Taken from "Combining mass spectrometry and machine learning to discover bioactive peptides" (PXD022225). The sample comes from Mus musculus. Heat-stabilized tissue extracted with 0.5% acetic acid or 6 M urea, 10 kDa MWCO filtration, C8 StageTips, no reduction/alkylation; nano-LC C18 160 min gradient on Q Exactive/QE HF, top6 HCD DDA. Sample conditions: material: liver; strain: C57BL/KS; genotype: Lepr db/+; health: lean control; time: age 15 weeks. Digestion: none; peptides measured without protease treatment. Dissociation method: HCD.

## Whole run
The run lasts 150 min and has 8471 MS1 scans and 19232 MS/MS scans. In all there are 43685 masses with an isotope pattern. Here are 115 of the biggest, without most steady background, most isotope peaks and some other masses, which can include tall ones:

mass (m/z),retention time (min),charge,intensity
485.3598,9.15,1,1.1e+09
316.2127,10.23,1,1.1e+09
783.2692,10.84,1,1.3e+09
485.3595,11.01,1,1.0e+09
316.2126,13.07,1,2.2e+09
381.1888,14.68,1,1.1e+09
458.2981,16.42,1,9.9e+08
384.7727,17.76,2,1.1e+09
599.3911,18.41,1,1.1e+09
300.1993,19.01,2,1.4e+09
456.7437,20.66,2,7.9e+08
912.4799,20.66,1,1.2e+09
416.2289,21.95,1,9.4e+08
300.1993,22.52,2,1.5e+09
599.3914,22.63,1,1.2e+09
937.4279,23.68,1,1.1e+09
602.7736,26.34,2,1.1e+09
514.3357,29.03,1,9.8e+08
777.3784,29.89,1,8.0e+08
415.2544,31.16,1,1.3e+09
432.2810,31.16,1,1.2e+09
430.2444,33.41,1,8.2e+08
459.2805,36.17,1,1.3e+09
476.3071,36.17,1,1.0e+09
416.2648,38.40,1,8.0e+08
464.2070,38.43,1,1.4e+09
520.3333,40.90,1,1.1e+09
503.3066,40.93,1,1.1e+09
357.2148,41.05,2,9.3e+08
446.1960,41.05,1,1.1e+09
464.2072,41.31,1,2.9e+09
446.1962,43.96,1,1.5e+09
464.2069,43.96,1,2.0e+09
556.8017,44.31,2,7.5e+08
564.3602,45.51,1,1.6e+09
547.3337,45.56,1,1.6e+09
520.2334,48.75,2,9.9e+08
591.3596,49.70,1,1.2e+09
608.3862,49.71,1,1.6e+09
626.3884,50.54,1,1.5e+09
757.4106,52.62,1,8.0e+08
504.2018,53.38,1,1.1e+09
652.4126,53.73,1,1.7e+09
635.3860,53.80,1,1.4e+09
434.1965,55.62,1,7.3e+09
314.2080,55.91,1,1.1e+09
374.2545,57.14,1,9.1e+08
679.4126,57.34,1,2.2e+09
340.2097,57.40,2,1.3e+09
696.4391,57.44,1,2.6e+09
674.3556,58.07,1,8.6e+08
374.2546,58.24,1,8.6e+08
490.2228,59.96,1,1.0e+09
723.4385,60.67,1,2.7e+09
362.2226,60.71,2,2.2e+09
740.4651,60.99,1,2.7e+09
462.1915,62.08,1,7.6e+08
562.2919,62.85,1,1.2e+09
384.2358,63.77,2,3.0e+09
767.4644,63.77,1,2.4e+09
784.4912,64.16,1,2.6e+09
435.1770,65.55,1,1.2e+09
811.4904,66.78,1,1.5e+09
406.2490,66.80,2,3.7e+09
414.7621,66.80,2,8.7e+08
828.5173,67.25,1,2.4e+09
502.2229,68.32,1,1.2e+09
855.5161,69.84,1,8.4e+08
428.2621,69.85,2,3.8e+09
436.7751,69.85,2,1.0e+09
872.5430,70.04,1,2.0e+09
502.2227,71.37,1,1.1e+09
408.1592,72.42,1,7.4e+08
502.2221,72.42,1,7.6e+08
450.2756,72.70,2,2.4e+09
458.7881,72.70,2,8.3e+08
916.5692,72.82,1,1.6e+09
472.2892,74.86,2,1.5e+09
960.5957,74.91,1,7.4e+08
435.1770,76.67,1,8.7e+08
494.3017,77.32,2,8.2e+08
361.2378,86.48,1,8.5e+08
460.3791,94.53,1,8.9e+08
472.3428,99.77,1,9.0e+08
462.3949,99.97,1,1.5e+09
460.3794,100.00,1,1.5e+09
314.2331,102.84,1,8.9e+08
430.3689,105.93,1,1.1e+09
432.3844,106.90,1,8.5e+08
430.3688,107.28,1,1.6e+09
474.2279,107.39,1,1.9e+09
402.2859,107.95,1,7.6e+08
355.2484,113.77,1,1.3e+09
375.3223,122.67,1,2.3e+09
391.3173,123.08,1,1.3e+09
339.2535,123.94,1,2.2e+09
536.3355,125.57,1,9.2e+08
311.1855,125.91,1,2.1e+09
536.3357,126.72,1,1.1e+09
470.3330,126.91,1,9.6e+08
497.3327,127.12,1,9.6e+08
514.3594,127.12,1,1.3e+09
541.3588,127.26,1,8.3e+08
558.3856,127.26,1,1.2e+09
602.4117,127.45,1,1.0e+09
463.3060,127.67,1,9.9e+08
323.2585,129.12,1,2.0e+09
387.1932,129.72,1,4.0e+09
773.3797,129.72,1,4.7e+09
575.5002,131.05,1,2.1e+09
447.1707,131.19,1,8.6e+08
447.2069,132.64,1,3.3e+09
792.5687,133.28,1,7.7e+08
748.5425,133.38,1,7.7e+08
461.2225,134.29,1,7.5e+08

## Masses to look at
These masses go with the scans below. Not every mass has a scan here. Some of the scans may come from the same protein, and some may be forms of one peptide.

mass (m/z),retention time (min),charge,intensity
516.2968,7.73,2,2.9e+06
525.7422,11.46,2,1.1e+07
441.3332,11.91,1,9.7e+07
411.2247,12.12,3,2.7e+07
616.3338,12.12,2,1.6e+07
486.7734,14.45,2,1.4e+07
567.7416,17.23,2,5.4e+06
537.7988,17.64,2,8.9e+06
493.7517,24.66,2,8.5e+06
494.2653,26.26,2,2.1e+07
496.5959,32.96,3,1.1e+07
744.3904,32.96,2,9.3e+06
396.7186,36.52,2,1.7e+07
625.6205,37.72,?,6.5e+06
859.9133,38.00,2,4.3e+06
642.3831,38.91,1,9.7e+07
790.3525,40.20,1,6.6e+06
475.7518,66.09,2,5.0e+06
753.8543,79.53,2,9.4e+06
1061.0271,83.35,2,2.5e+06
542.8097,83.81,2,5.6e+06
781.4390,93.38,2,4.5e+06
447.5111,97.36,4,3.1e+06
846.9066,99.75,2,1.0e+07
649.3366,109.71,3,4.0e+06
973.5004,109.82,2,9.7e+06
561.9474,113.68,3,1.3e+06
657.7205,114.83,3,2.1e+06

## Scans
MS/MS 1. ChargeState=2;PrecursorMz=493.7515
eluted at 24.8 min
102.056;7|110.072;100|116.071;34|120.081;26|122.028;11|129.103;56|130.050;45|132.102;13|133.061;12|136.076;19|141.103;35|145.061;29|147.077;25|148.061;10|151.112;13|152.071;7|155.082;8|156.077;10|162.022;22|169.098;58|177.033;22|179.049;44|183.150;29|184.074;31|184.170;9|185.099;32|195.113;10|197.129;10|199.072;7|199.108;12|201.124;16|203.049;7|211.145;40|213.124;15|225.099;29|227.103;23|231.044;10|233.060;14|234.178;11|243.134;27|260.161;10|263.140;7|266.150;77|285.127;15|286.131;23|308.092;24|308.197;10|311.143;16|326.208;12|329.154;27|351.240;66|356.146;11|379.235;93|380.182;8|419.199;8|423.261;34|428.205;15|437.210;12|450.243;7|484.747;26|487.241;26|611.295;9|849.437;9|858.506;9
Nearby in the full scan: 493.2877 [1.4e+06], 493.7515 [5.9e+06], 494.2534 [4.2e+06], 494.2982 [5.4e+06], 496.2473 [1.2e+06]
Proposed sequence: HSFKPEEL (85%)
Peak assignments:
  132.102 y1
  487.241 y4
  849.437 y7
  225.099 b2
  428.205 b7++
  243.134 y2-H2O
  419.199 b7-H2O++
  484.747 parent-H2O++
  102.056 immonium E
  110.072 immonium H
  120.081 immonium F

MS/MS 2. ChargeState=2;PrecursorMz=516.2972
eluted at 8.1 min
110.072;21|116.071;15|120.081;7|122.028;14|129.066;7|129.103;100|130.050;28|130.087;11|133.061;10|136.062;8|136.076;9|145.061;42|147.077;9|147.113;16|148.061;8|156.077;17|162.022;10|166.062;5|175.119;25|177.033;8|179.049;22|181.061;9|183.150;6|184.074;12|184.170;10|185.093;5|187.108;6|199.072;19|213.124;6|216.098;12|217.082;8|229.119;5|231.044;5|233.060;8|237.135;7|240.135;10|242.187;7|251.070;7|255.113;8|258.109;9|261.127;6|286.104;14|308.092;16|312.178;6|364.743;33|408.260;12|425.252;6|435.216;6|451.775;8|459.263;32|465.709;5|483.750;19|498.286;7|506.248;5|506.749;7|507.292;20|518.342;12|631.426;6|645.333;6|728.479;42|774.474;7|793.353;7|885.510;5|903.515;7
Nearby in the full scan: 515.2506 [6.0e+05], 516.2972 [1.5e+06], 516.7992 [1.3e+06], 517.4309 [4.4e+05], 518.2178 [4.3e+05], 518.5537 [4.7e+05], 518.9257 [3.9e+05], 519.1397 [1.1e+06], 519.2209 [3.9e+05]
Proposed sequence: (ac)-SSSPLSKKR (99%)
Peak assignments:
  175.119 y1
  518.342 y4
  631.426 y5
  728.479 y6
  364.743 y6++
  408.260 y7++
  451.775 y8++
  130.050 b1
  217.082 b2
  885.510 y8-NH3
  199.072 b2-H2O
  286.104 b3-H2O
  507.292 parent-H2O++

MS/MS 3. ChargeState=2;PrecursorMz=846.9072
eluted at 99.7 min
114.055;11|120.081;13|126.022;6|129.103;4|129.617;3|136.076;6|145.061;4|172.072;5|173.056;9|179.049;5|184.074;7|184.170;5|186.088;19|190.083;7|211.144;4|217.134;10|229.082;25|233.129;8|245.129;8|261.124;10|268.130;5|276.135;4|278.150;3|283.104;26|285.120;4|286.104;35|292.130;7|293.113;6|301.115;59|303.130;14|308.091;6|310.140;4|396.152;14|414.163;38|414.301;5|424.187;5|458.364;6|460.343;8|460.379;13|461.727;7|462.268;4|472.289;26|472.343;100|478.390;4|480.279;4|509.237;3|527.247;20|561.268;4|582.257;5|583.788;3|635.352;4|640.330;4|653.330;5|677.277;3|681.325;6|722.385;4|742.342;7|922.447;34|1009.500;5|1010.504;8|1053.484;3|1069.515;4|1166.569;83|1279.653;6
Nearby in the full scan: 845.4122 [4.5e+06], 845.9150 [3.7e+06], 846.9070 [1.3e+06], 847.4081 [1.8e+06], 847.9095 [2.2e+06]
Proposed sequence: (ac)-ADGQLPFPCSYPSRL (99%)
Peak assignments:
  472.289 y4
  635.352 y5
  722.385 y6
  922.447 y8
  461.727 y8++
  1069.515 y9
  1166.569 y10
  583.788 y10++
  1279.653 y11
  640.330 y11++
  114.055 b1
  229.082 b2
  286.104 b3
  414.163 b4
  527.247 b5
  396.152 b4-H2O
  509.237 b5-H2O
  145.061 internal DG-CO
  173.056 internal DG
  186.088 internal GQ
  211.144 internal LP
  217.134 internal PF-CO
  245.129 internal PF
  301.115 internal DGQ
  120.081 immonium F
  136.076 immonium Y
Further peaks fit a co-eluting peptide: PYYTGVPGLPSTFQY, 2+, precursor 845.41. Ions: b2 261.124, y2 310.140, b3 424.187, b5 582.257, b6 681.325, y6 742.342, y9 1009.500

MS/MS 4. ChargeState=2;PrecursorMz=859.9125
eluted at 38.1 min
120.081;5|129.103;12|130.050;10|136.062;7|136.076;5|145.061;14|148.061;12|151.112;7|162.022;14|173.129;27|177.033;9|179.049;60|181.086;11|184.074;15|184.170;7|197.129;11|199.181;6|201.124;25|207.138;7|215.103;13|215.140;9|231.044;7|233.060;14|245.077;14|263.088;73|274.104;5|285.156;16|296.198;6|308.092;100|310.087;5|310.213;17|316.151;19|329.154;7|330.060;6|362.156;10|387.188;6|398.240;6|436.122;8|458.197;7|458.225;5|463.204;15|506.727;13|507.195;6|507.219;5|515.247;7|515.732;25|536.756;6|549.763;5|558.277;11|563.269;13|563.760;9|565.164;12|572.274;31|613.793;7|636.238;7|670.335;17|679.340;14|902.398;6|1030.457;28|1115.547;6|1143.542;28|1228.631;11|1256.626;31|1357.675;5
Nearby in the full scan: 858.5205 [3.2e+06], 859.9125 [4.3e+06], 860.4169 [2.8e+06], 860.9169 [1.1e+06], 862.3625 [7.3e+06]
Proposed sequence: ADNQTRDTQLITVDE (99%)
Peak assignments:
  148.061 y1
  263.088 y2
  362.156 y3
  463.204 y4
  902.398 b8
  1030.457 b9
  515.732 b9++
  1143.542 b10
  572.274 b10++
  1256.626 b11
  1357.675 b12
  679.340 b12++
  130.050 y1-H2O
  245.077 y2-H2O
  558.277 y5-H2O
  506.727 b9-H2O++
  507.219 b9-NH3++
  563.269 b10-H2O++
  563.760 b10-NH3++
  670.335 b12-H2O++
  1115.547 a10
  1228.631 a11
  316.151 internal TVD
  458.225 internal DTQL

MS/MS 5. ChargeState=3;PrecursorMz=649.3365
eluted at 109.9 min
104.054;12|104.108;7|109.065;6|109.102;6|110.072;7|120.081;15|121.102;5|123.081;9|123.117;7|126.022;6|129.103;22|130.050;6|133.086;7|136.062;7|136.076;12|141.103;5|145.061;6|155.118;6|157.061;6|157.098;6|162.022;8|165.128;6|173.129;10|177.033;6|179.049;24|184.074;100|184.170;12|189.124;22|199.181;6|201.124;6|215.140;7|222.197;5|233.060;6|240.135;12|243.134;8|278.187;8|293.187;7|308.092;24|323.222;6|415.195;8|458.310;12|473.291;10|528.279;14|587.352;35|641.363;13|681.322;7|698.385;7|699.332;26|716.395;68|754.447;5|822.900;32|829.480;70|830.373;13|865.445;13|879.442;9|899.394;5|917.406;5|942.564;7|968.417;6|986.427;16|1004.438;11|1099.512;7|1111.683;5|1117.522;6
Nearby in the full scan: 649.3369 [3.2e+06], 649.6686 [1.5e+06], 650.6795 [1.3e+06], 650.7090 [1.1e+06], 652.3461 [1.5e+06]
Proposed sequence: (pyro)-QKTGTAEMSSILEERILG (99%)
Peak assignments:
  189.124 y2
  458.310 y4
  587.352 y5
  716.395 y6
  829.480 y7
  942.564 y8
  240.135 b2
  699.332 b7
  830.373 b8
  917.406 b9
  1004.438 b10
  1117.522 b11
  822.900 b15++
  879.442 b16++
  698.385 y6-H2O
  681.322 b7-H2O
  899.394 b9-H2O
  986.427 b10-H2O
  1099.512 b11-H2O
  173.129 internal SI-CO
  201.124 internal SI
  215.140 internal LE-CO
  243.134 internal LE
  415.195 internal EER
  528.279 internal LEER
  104.054 immonium M

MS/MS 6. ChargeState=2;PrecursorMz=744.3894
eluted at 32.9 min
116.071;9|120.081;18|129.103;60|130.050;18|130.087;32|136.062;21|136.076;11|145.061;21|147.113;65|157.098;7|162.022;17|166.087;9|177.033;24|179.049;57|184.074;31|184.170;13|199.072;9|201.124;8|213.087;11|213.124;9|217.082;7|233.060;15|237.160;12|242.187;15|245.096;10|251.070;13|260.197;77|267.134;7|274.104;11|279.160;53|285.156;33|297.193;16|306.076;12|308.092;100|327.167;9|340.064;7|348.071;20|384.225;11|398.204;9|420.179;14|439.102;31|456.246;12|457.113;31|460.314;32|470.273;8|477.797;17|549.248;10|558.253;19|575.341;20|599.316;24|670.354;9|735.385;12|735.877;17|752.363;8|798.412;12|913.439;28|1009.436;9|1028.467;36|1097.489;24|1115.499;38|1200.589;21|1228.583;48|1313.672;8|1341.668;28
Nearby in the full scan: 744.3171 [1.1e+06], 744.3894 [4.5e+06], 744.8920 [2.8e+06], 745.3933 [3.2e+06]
Proposed sequence: RELAEAQDDSILK (99%)
Peak assignments:
  147.113 y1
  260.197 y2
  460.314 y4
  575.341 y5
  470.273 b4
  599.316 b5
  670.354 b6
  798.412 b7
  913.439 b8
  1028.467 b9
  1115.499 b10
  558.253 b10++
  1228.583 b11
  1341.668 b12
  129.103 y1-H2O
  130.087 y1-NH3
  242.187 y2-H2O
  1313.672 y12-H2O
  327.167 b6-NH3++
  1097.489 b10-H2O
  549.248 b10-H2O++
  1200.589 a11
  735.385 parent-H2O++
  735.877 parent-NH3++

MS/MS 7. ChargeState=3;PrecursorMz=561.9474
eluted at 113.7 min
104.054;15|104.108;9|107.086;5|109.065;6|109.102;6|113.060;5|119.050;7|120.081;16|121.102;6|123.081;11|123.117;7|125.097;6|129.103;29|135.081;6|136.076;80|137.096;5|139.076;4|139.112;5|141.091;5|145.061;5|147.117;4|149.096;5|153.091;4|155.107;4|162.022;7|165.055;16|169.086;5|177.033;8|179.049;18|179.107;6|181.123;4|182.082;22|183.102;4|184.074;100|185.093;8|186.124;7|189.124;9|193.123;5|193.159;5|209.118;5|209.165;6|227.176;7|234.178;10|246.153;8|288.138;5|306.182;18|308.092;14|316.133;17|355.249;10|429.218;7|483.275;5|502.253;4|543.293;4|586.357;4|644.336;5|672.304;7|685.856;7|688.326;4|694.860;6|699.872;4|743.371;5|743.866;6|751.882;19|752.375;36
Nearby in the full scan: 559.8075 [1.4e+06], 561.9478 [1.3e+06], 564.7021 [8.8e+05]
Proposed sequence: KGFGKDGFRFFTNY (90%)
Peak assignments:
  182.082 y1
  186.124 b2
  644.336 b11++
  694.860 b12++
  751.882 b13++
  685.856 b12-H2O++
  743.371 b13-NH3++
  120.081 immonium F
  136.076 immonium Y

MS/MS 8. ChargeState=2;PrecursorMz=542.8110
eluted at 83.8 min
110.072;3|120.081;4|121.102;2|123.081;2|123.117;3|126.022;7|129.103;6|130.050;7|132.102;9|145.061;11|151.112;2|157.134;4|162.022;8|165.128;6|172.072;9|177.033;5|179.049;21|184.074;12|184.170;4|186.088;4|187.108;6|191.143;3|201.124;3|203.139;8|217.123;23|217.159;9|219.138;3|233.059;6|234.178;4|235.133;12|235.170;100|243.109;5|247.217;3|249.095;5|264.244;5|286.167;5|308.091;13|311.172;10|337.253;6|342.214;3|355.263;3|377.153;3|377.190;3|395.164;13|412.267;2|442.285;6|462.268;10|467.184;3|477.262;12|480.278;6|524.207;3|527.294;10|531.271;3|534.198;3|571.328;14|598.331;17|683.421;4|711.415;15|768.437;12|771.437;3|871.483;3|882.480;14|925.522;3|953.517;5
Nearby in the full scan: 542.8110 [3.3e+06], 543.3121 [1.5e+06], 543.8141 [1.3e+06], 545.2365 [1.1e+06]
Proposed sequence: GRVVDALGNAI (99%)
Peak assignments:
  132.102 y1
  203.139 y2
  871.483 y9
  412.267 b4
  527.294 b5
  598.331 b6
  711.415 b7
  768.437 b8
  882.480 b9
  953.517 b10
  477.262 b10++
  683.421 a7
  925.522 a10
  243.109 internal GNA

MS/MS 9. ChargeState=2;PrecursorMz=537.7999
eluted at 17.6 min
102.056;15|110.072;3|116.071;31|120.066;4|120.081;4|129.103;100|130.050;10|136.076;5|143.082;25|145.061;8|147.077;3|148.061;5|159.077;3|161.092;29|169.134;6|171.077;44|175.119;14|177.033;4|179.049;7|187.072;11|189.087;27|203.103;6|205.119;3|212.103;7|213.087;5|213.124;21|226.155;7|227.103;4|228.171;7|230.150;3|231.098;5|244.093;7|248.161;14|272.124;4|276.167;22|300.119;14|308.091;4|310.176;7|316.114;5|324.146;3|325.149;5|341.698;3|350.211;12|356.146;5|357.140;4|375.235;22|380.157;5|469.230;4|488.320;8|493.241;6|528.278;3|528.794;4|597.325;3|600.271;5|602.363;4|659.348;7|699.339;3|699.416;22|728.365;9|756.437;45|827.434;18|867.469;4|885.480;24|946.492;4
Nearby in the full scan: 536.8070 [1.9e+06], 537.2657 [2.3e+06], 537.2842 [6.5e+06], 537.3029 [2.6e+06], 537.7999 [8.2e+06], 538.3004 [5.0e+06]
Proposed sequence: KPEELMVKT (90%)
Peak assignments:
  120.066 y1
  248.161 y2
  946.492 y8
  226.155 b2
  597.325 b5
  728.365 b6
  827.434 b7
  102.056 y1-H2O
  230.150 y2-H2O
  528.794 parent-H2O++

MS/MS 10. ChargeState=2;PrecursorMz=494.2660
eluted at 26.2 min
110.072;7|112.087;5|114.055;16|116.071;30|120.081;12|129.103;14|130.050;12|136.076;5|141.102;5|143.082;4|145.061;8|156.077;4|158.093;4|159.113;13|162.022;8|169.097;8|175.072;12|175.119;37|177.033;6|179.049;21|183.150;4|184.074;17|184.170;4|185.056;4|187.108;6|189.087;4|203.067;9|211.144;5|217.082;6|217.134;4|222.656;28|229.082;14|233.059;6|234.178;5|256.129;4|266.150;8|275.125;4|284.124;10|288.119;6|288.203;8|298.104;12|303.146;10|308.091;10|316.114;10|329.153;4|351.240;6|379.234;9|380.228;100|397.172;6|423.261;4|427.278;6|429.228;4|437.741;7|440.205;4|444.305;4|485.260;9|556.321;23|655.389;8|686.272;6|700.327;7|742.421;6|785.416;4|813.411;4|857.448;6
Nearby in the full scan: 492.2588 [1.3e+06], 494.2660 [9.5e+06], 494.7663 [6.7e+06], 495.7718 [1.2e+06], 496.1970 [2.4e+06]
Proposed sequence: (ac)-ADSVERLR (99%)
Peak assignments:
  175.119 y1
  288.203 y2
  444.305 y3
  380.228 y6++
  437.741 y7++
  114.055 b1
  229.082 b2
  316.114 b3
  700.327 b6
  813.411 b7
  158.093 y1-NH3
  427.278 y3-NH3
  556.321 y4-NH3
  655.389 y5-NH3
  742.421 y6-NH3
  857.448 y7-NH3
  429.228 y7-NH3++
  298.104 b3-H2O
  397.172 b4-H2O
  288.119 a3
  785.416 a7
  485.260 parent-H2O++
  159.113 internal SV-CO
  169.097 internal SV-H2O
  175.072 internal DS-CO
  185.056 internal DS-H2O
  187.108 internal SV
  203.067 internal DS
  112.087 immonium R-NH3

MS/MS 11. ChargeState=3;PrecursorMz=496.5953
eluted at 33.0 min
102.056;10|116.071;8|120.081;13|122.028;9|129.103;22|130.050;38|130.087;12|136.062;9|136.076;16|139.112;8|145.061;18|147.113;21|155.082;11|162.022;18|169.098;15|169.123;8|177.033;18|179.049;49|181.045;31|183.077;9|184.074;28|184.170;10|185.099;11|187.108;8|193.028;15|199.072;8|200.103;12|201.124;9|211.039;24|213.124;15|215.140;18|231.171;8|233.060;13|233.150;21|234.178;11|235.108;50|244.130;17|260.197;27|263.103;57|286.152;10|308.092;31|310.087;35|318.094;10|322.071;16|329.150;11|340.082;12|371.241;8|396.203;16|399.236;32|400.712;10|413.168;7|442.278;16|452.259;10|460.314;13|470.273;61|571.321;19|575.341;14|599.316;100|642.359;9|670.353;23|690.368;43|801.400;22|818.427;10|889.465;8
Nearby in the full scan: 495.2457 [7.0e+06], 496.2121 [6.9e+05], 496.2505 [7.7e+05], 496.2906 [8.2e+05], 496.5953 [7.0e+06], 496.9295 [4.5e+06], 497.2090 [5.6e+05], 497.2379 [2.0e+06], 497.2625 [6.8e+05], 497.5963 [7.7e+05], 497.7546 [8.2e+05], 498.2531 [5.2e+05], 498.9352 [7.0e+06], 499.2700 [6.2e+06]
Same neutral mass as scan 6, at another charge and at about the same time. Shared peaks include scan 6's b4, b5, b6, y1, y2, y4 and y5.
Proposed sequence: RELAEAQDDSILK (99%)
Peak assignments:
  147.113 y1
  260.197 y2
  460.314 y4
  575.341 y5
  690.368 y6
  818.427 y7
  889.465 y8
  286.152 b2
  399.236 b3
  470.273 b4
  599.316 b5
  670.353 b6
  129.103 y1-H2O
  130.087 y1-NH3
  801.400 y7-NH3
  400.712 y7-H2O++
  452.259 b4-H2O
  371.241 a3
  442.278 a4
  571.321 a5
  642.359 a6
  318.094 internal DDS
  102.056 immonium E

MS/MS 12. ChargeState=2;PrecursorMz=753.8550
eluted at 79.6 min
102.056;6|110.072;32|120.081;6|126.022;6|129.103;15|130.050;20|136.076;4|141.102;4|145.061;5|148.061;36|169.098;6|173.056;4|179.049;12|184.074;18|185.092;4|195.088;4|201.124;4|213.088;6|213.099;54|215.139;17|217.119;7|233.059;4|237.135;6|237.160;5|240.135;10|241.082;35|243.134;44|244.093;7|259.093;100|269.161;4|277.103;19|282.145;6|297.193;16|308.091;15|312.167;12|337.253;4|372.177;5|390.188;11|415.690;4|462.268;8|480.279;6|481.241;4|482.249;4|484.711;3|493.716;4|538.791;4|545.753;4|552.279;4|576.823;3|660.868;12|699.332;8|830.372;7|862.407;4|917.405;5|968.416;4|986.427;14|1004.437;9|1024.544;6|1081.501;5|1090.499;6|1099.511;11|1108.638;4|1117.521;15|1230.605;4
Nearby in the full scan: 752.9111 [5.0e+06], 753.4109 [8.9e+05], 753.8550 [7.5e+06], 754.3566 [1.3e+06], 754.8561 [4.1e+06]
Against scan 5, this peptide measures about 439.29 Da lighter. The peaks in common include that scan's b2, b7, b8, b9, b10 and b11. Shifted by that mass: that scan's y5 to 148.061 (y1 here), y6 to 277.103 (y2 here), y7 to 390.188 (y3 here).
Proposed sequence: (pyro)-QKTGTAEMSSILEE (99%)
Peak assignments:
  148.061 y1
  277.103 y2
  390.188 y3
  240.135 b2
  699.332 b7
  830.372 b8
  415.690 b8++
  917.405 b9
  1004.437 b10
  1117.521 b11
  1230.605 b12
  130.050 y1-H2O
  259.093 y2-H2O
  372.177 y3-H2O
  481.241 b5-H2O
  552.279 b6-H2O
  986.427 b10-H2O
  493.716 b10-H2O++
  1099.511 b11-H2O
  102.056 immonium E

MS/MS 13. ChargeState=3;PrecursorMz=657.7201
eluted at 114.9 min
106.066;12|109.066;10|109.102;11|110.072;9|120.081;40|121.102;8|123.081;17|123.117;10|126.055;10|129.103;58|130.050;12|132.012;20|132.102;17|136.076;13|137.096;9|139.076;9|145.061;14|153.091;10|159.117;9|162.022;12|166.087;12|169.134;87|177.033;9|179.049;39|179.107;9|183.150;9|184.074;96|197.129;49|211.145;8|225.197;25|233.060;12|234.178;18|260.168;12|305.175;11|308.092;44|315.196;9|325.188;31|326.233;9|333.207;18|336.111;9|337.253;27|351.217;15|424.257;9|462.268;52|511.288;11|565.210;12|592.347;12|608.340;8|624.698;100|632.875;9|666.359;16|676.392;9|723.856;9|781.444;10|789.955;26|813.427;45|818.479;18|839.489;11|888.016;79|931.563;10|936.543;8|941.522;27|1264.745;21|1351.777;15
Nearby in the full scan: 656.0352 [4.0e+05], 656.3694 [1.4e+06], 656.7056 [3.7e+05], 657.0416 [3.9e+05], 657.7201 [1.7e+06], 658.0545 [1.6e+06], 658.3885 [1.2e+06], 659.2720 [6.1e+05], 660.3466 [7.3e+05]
Proposed sequence: VPPVQVSPLIKFGRYSAL (99%)
Peak assignments:
  132.102 y1
  305.175 y5++
  666.359 y6
  813.427 y7
  941.522 y8
  1264.745 y11
  632.875 y11++
  1351.777 y12
  676.392 y12++
  789.955 y14++
  839.489 y15++
  888.016 y16++
  592.347 y16+++
  936.543 y17++
  624.698 y17+++
  197.129 b2
  781.444 y14-NH3++
  169.134 a2
  325.188 internal PVQ
  424.257 internal PVQV
  511.288 internal PVQVS
  608.340 internal PPVQVS
  120.081 immonium F
  136.076 immonium Y

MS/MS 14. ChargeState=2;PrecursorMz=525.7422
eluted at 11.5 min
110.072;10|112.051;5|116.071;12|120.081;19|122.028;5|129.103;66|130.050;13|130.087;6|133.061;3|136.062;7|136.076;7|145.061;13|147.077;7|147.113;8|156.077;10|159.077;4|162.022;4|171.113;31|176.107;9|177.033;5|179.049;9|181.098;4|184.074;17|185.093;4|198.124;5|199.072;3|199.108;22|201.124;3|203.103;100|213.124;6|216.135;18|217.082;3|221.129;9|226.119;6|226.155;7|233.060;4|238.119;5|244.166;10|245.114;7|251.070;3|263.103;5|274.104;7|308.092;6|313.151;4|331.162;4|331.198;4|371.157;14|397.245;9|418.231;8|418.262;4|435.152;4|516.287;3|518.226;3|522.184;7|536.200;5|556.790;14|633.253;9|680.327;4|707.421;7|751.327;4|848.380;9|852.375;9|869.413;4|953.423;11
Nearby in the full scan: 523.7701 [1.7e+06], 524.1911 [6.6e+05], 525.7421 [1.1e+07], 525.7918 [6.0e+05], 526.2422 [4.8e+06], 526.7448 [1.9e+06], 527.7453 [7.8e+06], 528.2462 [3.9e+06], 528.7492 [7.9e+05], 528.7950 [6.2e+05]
Proposed sequence: PTGDFDSKPS (99%)
Peak assignments:
  203.103 y2
  331.198 y3
  418.231 y4
  680.327 y6
  852.375 y8
  953.423 y9
  199.108 b2
  371.157 b4
  518.226 b5
  633.253 b6
  848.380 b8
  185.093 y2-H2O
  181.098 b2-H2O
  238.119 b3-H2O
  171.113 a2
  274.104 internal TGD
  313.151 internal DSK-H2O
  331.162 internal DSK
  435.152 internal GDFD
  120.081 immonium F

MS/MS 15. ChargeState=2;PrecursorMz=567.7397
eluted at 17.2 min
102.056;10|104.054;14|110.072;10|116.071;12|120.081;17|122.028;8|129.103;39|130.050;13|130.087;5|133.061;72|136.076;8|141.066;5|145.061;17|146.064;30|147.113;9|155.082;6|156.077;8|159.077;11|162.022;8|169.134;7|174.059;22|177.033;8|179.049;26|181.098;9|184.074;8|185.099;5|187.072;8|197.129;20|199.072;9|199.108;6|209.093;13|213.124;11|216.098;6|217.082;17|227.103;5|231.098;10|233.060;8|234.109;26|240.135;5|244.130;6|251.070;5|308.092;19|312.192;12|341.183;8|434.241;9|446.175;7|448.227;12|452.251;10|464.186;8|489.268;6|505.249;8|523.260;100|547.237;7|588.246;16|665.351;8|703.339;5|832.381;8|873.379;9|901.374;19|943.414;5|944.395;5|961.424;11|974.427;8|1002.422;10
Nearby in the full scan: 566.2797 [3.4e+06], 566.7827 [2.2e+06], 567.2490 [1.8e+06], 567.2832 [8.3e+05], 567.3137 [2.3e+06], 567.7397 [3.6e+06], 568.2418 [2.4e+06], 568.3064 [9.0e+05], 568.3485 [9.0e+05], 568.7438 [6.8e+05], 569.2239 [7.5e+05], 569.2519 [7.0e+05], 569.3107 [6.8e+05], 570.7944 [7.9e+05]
Proposed sequence: (ac)-MEERPSETN (99%)
Peak assignments:
  133.061 y1
  234.109 y2
  547.237 y5
  703.339 y6
  832.381 y7
  961.424 y8
  174.059 b1
  588.246 b4
  901.374 b7
  1002.422 b8
  216.098 y2-H2O
  217.082 y2-NH3
  943.414 y8-H2O
  944.395 y8-NH3
  146.064 a1
  873.379 a7
  974.427 a8
  102.056 immonium E
  104.054 immonium M

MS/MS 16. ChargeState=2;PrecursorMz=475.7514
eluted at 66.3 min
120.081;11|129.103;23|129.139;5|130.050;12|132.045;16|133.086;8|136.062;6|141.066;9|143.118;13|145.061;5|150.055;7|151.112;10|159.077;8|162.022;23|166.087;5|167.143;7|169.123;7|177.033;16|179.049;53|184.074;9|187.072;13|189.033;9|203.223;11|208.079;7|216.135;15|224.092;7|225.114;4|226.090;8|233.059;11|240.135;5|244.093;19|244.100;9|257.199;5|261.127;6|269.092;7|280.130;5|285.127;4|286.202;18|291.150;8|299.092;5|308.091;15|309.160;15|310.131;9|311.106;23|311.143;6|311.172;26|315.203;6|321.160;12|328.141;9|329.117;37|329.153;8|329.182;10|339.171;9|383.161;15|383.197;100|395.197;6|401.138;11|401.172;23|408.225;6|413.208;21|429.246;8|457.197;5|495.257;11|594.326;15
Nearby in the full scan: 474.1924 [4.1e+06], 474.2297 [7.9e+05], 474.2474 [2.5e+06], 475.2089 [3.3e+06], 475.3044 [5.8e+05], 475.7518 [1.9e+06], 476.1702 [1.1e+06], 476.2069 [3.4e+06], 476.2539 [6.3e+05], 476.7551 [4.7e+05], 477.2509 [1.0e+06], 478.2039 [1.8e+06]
Proposed sequence: ADGIVSKNF (80%); EGGIVSKNF (10%)
Peak assignments, taking the likeliest candidate:
  166.087 y1
  280.130 y2
  408.225 y3
  495.257 y4
  594.326 y5
  187.072 b2
  244.093 b3
  159.077 a2
  120.081 immonium F

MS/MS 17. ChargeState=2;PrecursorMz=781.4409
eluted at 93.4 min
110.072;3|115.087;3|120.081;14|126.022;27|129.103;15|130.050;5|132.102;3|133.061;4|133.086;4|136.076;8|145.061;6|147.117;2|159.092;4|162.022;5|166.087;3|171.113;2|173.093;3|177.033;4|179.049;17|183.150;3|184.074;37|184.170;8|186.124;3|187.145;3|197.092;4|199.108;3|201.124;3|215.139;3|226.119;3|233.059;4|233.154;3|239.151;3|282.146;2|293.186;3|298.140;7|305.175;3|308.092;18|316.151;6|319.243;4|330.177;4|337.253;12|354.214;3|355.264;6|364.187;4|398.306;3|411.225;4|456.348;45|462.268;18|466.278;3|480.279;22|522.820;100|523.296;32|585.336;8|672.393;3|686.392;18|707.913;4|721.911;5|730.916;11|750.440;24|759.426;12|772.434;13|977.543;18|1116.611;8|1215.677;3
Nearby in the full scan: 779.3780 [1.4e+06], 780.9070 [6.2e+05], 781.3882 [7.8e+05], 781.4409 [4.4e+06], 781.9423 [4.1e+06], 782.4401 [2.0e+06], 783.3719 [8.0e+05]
Proposed sequence: (ac)-TATLRPYLSAVRAT (99%)
Peak assignments:
  977.543 y9
  316.151 b3
  585.336 b5
  1116.611 b10
  1215.677 b11
  686.392 b12++
  721.911 b13++
  173.093 y2-H2O
  330.177 y3-NH3
  197.092 b2-H2O
  298.140 b3-H2O
  411.225 b4-H2O
  772.434 parent-H2O++
  364.187 internal YLS
  136.076 immonium Y

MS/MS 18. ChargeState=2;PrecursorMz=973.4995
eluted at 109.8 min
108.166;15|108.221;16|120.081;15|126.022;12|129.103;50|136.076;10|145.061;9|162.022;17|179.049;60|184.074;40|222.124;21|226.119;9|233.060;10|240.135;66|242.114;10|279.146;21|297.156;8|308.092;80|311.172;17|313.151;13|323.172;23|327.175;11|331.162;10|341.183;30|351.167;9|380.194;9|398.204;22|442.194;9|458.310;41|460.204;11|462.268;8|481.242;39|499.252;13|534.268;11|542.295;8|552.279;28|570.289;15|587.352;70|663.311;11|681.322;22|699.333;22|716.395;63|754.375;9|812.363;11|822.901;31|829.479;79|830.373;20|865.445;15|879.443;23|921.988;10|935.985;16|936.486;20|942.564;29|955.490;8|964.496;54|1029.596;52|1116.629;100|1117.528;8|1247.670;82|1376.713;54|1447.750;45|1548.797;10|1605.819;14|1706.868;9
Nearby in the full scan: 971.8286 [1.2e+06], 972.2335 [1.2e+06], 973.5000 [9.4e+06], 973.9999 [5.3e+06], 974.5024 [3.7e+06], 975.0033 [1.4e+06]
The same neutral mass as scan 5, at another charge and at about the same time. Recurring here: scan 5's b11, b15++, b16++, y4, y5, y6, y7 and y8.
Proposed sequence: (pyro)-QKTGTAEMSSILEERILG (99%)
Peak assignments:
  458.310 y4
  587.352 y5
  716.395 y6
  829.479 y7
  942.564 y8
  1029.596 y9
  1116.629 y10
  1247.670 y11
  1376.713 y12
  1447.750 y13
  1548.797 y14
  1605.819 y15
  1706.868 y16
  240.135 b2
  341.183 b3
  398.204 b4
  499.252 b5
  570.289 b6
  699.333 b7
  830.373 b8
  1117.528 b11
  822.901 b15++
  879.443 b16++
  935.985 b17++
  222.124 b2-H2O
  323.172 b3-H2O
  380.194 b4-H2O
  481.242 b5-H2O
  552.279 b6-H2O
  681.322 b7-H2O
  812.363 b8-H2O
  542.295 a6
  964.496 parent-H2O++
  331.162 internal TGTA
  936.486 b17++ isotope

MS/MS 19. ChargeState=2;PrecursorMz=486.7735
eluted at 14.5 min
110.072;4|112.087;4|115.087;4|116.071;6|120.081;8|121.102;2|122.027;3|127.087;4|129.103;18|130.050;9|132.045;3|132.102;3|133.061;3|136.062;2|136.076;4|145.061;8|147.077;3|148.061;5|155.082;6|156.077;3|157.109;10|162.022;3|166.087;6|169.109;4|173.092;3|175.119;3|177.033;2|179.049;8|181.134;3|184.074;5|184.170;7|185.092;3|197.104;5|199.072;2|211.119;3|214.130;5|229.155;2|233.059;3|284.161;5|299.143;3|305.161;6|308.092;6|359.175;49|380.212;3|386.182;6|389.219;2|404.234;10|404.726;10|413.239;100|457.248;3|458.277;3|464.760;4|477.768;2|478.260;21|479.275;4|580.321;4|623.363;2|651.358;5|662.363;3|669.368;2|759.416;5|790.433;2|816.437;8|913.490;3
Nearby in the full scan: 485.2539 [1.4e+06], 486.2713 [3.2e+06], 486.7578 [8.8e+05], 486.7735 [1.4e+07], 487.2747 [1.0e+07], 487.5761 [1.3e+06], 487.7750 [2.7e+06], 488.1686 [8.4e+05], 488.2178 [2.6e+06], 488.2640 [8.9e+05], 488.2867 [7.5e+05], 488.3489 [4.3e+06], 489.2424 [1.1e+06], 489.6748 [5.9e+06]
Proposed sequence: RGPPATARF (99%)
Peak assignments:
  166.087 y1
  662.363 y6
  759.416 y7
  380.212 y7++
  816.437 y8
  214.130 b2
  479.275 b5
  580.321 b6
  651.358 b7
  404.234 b8++
  305.161 y2-NH3
  197.104 b2-NH3
  790.433 b8-NH3
  623.363 a7
  477.768 parent-H2O++
  478.260 parent-NH3++
  112.087 immonium R-NH3
  120.081 immonium F

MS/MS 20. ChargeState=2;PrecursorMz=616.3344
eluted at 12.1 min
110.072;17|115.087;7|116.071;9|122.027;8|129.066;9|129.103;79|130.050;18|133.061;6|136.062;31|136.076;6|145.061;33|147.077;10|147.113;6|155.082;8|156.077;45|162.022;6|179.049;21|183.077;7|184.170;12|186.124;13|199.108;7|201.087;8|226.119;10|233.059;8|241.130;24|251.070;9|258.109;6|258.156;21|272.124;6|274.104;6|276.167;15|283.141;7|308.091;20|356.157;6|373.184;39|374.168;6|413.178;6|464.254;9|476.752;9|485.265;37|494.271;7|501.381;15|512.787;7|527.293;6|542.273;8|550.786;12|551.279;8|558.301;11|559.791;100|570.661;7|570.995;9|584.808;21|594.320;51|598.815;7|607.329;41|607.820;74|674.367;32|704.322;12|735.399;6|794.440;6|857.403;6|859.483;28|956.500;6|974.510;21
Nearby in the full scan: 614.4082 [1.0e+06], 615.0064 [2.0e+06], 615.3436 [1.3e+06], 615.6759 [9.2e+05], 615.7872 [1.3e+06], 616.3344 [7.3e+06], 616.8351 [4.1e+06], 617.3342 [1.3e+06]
Proposed sequence: TRDGKPSARML (99%)
Peak assignments:
  674.367 y6
  859.483 y8
  974.510 y9
  258.156 b2
  373.184 b3
  558.301 b5
  485.265 b9++
  550.786 b10++
  956.500 y9-H2O
  241.130 b2-NH3
  356.157 b3-NH3
  413.178 b4-NH3
  476.752 b9-NH3++
  542.273 b10-NH3++
  607.329 parent-H2O++
  607.820 parent-NH3++

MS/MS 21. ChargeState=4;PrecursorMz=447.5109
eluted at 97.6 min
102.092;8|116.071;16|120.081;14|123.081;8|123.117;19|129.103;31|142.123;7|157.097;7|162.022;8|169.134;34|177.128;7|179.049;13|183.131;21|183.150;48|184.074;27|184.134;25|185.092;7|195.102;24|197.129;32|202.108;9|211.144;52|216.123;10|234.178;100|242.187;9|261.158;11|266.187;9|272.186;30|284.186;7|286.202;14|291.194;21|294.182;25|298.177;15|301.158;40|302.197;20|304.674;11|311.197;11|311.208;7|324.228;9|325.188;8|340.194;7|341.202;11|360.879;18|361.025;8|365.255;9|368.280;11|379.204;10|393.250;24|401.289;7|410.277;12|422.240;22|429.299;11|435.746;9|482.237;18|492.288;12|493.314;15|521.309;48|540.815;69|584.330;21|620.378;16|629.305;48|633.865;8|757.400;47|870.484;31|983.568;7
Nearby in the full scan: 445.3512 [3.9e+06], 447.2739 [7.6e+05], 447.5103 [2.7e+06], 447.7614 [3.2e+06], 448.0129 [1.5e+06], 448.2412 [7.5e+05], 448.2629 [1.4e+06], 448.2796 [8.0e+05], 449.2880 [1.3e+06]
Relative to scan 13, this peptide measures about 184.12 Da lighter. Recurring here: that scan's b2. Moved by the same mass, divided by the ion's charge: that scan's y6 to 482.237 (y4 here), y7 to 629.305 (y5 here), y8 to 757.400 (y6 here), y11++ to 540.815 (y9++ here), y12++ to 584.330 (y10++ here).
Proposed sequence: VPPVQVSPLIKFGRYS (98%)
Peak assignments:
  482.237 y4
  629.305 y5
  757.400 y6
  379.204 y6++
  870.484 y7
  435.746 y7++
  983.568 y8
  492.288 y8++
  540.815 y9++
  360.879 y9+++
  584.330 y10++
  633.865 y11++
  197.129 b2
  294.182 b3
  393.250 b4
  521.309 b5
  620.378 b6
  169.134 a2
  266.187 a3
  365.255 a4
  493.314 a5
  298.177 internal SPL
  324.228 internal PLI
  325.188 internal PVQ
  422.240 internal PPVQ
  120.081 immonium F

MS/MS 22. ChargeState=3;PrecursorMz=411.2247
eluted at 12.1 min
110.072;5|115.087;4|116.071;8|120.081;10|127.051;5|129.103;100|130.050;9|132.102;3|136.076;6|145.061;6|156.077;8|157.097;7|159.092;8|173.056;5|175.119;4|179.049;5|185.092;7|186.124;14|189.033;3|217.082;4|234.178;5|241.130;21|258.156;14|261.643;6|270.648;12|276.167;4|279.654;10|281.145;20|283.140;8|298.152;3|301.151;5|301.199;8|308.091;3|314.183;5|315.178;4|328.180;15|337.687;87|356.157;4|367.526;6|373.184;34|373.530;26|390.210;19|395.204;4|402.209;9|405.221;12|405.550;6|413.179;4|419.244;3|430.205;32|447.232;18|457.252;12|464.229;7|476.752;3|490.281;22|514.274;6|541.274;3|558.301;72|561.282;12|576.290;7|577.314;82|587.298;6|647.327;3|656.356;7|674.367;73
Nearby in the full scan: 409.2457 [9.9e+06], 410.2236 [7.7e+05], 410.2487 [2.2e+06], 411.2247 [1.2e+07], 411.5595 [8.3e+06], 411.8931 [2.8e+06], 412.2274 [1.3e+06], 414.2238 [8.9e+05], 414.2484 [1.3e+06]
Same neutral mass as scan 20, in a different charge state and at about the same time. The peaks in common include scan 20's b2, b3, b5 and y6.
Proposed sequence: TRDGKPSARML (99%)
Peak assignments:
  132.102 y1
  419.244 y3
  490.281 y4
  577.314 y5
  674.367 y6
  337.687 y6++
  258.156 b2
  373.184 b3
  430.205 b4
  558.301 b5
  279.654 b5++
  328.180 b6++
  656.356 y6-H2O
  241.130 b2-NH3
  356.157 b3-NH3
  413.179 b4-NH3
  541.274 b5-NH3
  270.648 b5-H2O++
  476.752 b9-NH3++
  402.209 a4
  405.221 parent-H2O+++
  405.550 parent-NH3+++
  145.061 internal DG-CO
  157.097 internal PS-CO
  173.056 internal DG
  185.092 internal PS
  186.124 internal GK
  301.151 internal DGK
  315.178 internal SAR
  457.252 internal RDGK

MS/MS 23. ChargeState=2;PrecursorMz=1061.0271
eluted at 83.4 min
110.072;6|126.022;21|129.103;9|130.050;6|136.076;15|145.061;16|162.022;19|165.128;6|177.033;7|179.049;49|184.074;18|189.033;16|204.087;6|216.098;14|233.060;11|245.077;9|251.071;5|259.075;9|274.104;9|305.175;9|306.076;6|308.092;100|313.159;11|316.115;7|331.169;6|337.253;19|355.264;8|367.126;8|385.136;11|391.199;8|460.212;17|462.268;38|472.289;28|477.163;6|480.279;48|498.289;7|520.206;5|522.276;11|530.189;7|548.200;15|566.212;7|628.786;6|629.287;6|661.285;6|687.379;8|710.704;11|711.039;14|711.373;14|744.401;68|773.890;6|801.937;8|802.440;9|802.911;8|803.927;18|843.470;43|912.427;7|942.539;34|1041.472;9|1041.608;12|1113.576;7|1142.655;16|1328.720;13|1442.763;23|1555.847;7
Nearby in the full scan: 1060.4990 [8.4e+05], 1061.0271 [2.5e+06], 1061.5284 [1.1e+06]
Proposed sequence: EDASYINGETVVVGGGTPSRL (99%)
Peak assignments:
  472.289 y4
  687.379 y7
  744.401 y8
  843.470 y9
  942.539 y10
  1041.608 y11
  1142.655 y12
  1328.720 y14
  1442.763 y15
  1555.847 y16
  245.077 b2
  316.115 b3
  566.212 b5
  385.136 b4-H2O
  548.200 b5-H2O
  661.285 b6-H2O
  216.098 internal GGT
  274.104 internal DAS
  391.199 internal YIN
  136.076 immonium Y

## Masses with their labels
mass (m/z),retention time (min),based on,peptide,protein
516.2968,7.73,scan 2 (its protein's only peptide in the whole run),(ac)-SSSPLSKKR,Uba1 (rests on one peptide)
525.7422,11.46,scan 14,PTGDFDSKPS,Eif3g
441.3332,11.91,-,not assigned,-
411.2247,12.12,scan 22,TRDGKPSARML,Pnpo
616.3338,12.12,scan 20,TRDGKPSARML,Pnpo
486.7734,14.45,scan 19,RGPPATARF,Hspb8
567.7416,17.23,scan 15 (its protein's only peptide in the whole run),(ac)-MEERPSETN,Rcsd1 (rests on one peptide)
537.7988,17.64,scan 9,KPEELMVKT,Hspb8
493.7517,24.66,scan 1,HSFKPEEL,Hspb8
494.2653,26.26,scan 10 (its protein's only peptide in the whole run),(ac)-ADSVERLR,Uba5 (rests on one peptide)
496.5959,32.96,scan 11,RELAEAQDDSILK,Atp5me
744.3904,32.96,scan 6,RELAEAQDDSILK,Atp5me
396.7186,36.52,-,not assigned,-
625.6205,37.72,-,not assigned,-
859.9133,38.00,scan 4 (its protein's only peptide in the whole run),ADNQTRDTQLITVDE,Ndufs4 (rests on one peptide)
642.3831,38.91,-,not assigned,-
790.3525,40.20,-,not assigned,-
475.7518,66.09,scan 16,ADGIVSKNF (uncertain),-
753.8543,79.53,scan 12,(pyro)-QKTGTAEMSSILEE,Atp5f1a
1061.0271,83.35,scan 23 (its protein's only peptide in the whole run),EDASYINGETVVVGGGTPSRL,Dhrs4 (rests on one peptide)
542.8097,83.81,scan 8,GRVVDALGNAI,Atp5f1a
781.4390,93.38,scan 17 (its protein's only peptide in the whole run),(ac)-TATLRPYLSAVRAT,Arpc4 (rests on one peptide)
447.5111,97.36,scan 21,VPPVQVSPLIKFGRYS,Atp5me
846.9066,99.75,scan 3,(ac)-ADGQLPFPCSYPSRL,Hspb8
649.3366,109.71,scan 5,(pyro)-QKTGTAEMSSILEERILG,Atp5f1a
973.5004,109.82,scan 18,(pyro)-QKTGTAEMSSILEERILG,Atp5f1a
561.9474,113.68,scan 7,KGFGKDGFRFFTNY,Pnpo
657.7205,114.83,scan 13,VPPVQVSPLIKFGRYSAL,Atp5me

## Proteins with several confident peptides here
- Scans 1, 3, 9 and 19: 4 peptides of Heat shock protein beta-8 (Hspb8, Q9JK92). These scans cover residues 2-16, 71-79 and 103-114 of its 196 residues.
- Scans 5, 8, 12 and 18: 3 peptides of ATP synthase F(1) complex subunit alpha, mitochondrial (Atp5f1a, Q03265). These scans cover residues 44-61 and 148-158 of its 553 residues.
- Scans 6, 11, 13 and 21: 3 peptides of ATP synthase F(0) complex subunit e, mitochondrial (Atp5me, Q06185). These scans cover residues 2-19 and 59-71 of its 71 residues.
- Scans 7, 20 and 22: 2 peptides of Pyridoxine-5'-phosphate oxidase (Pnpo, Q91XF0). These scans cover residues 87-97 and 100-113 of its 261 residues.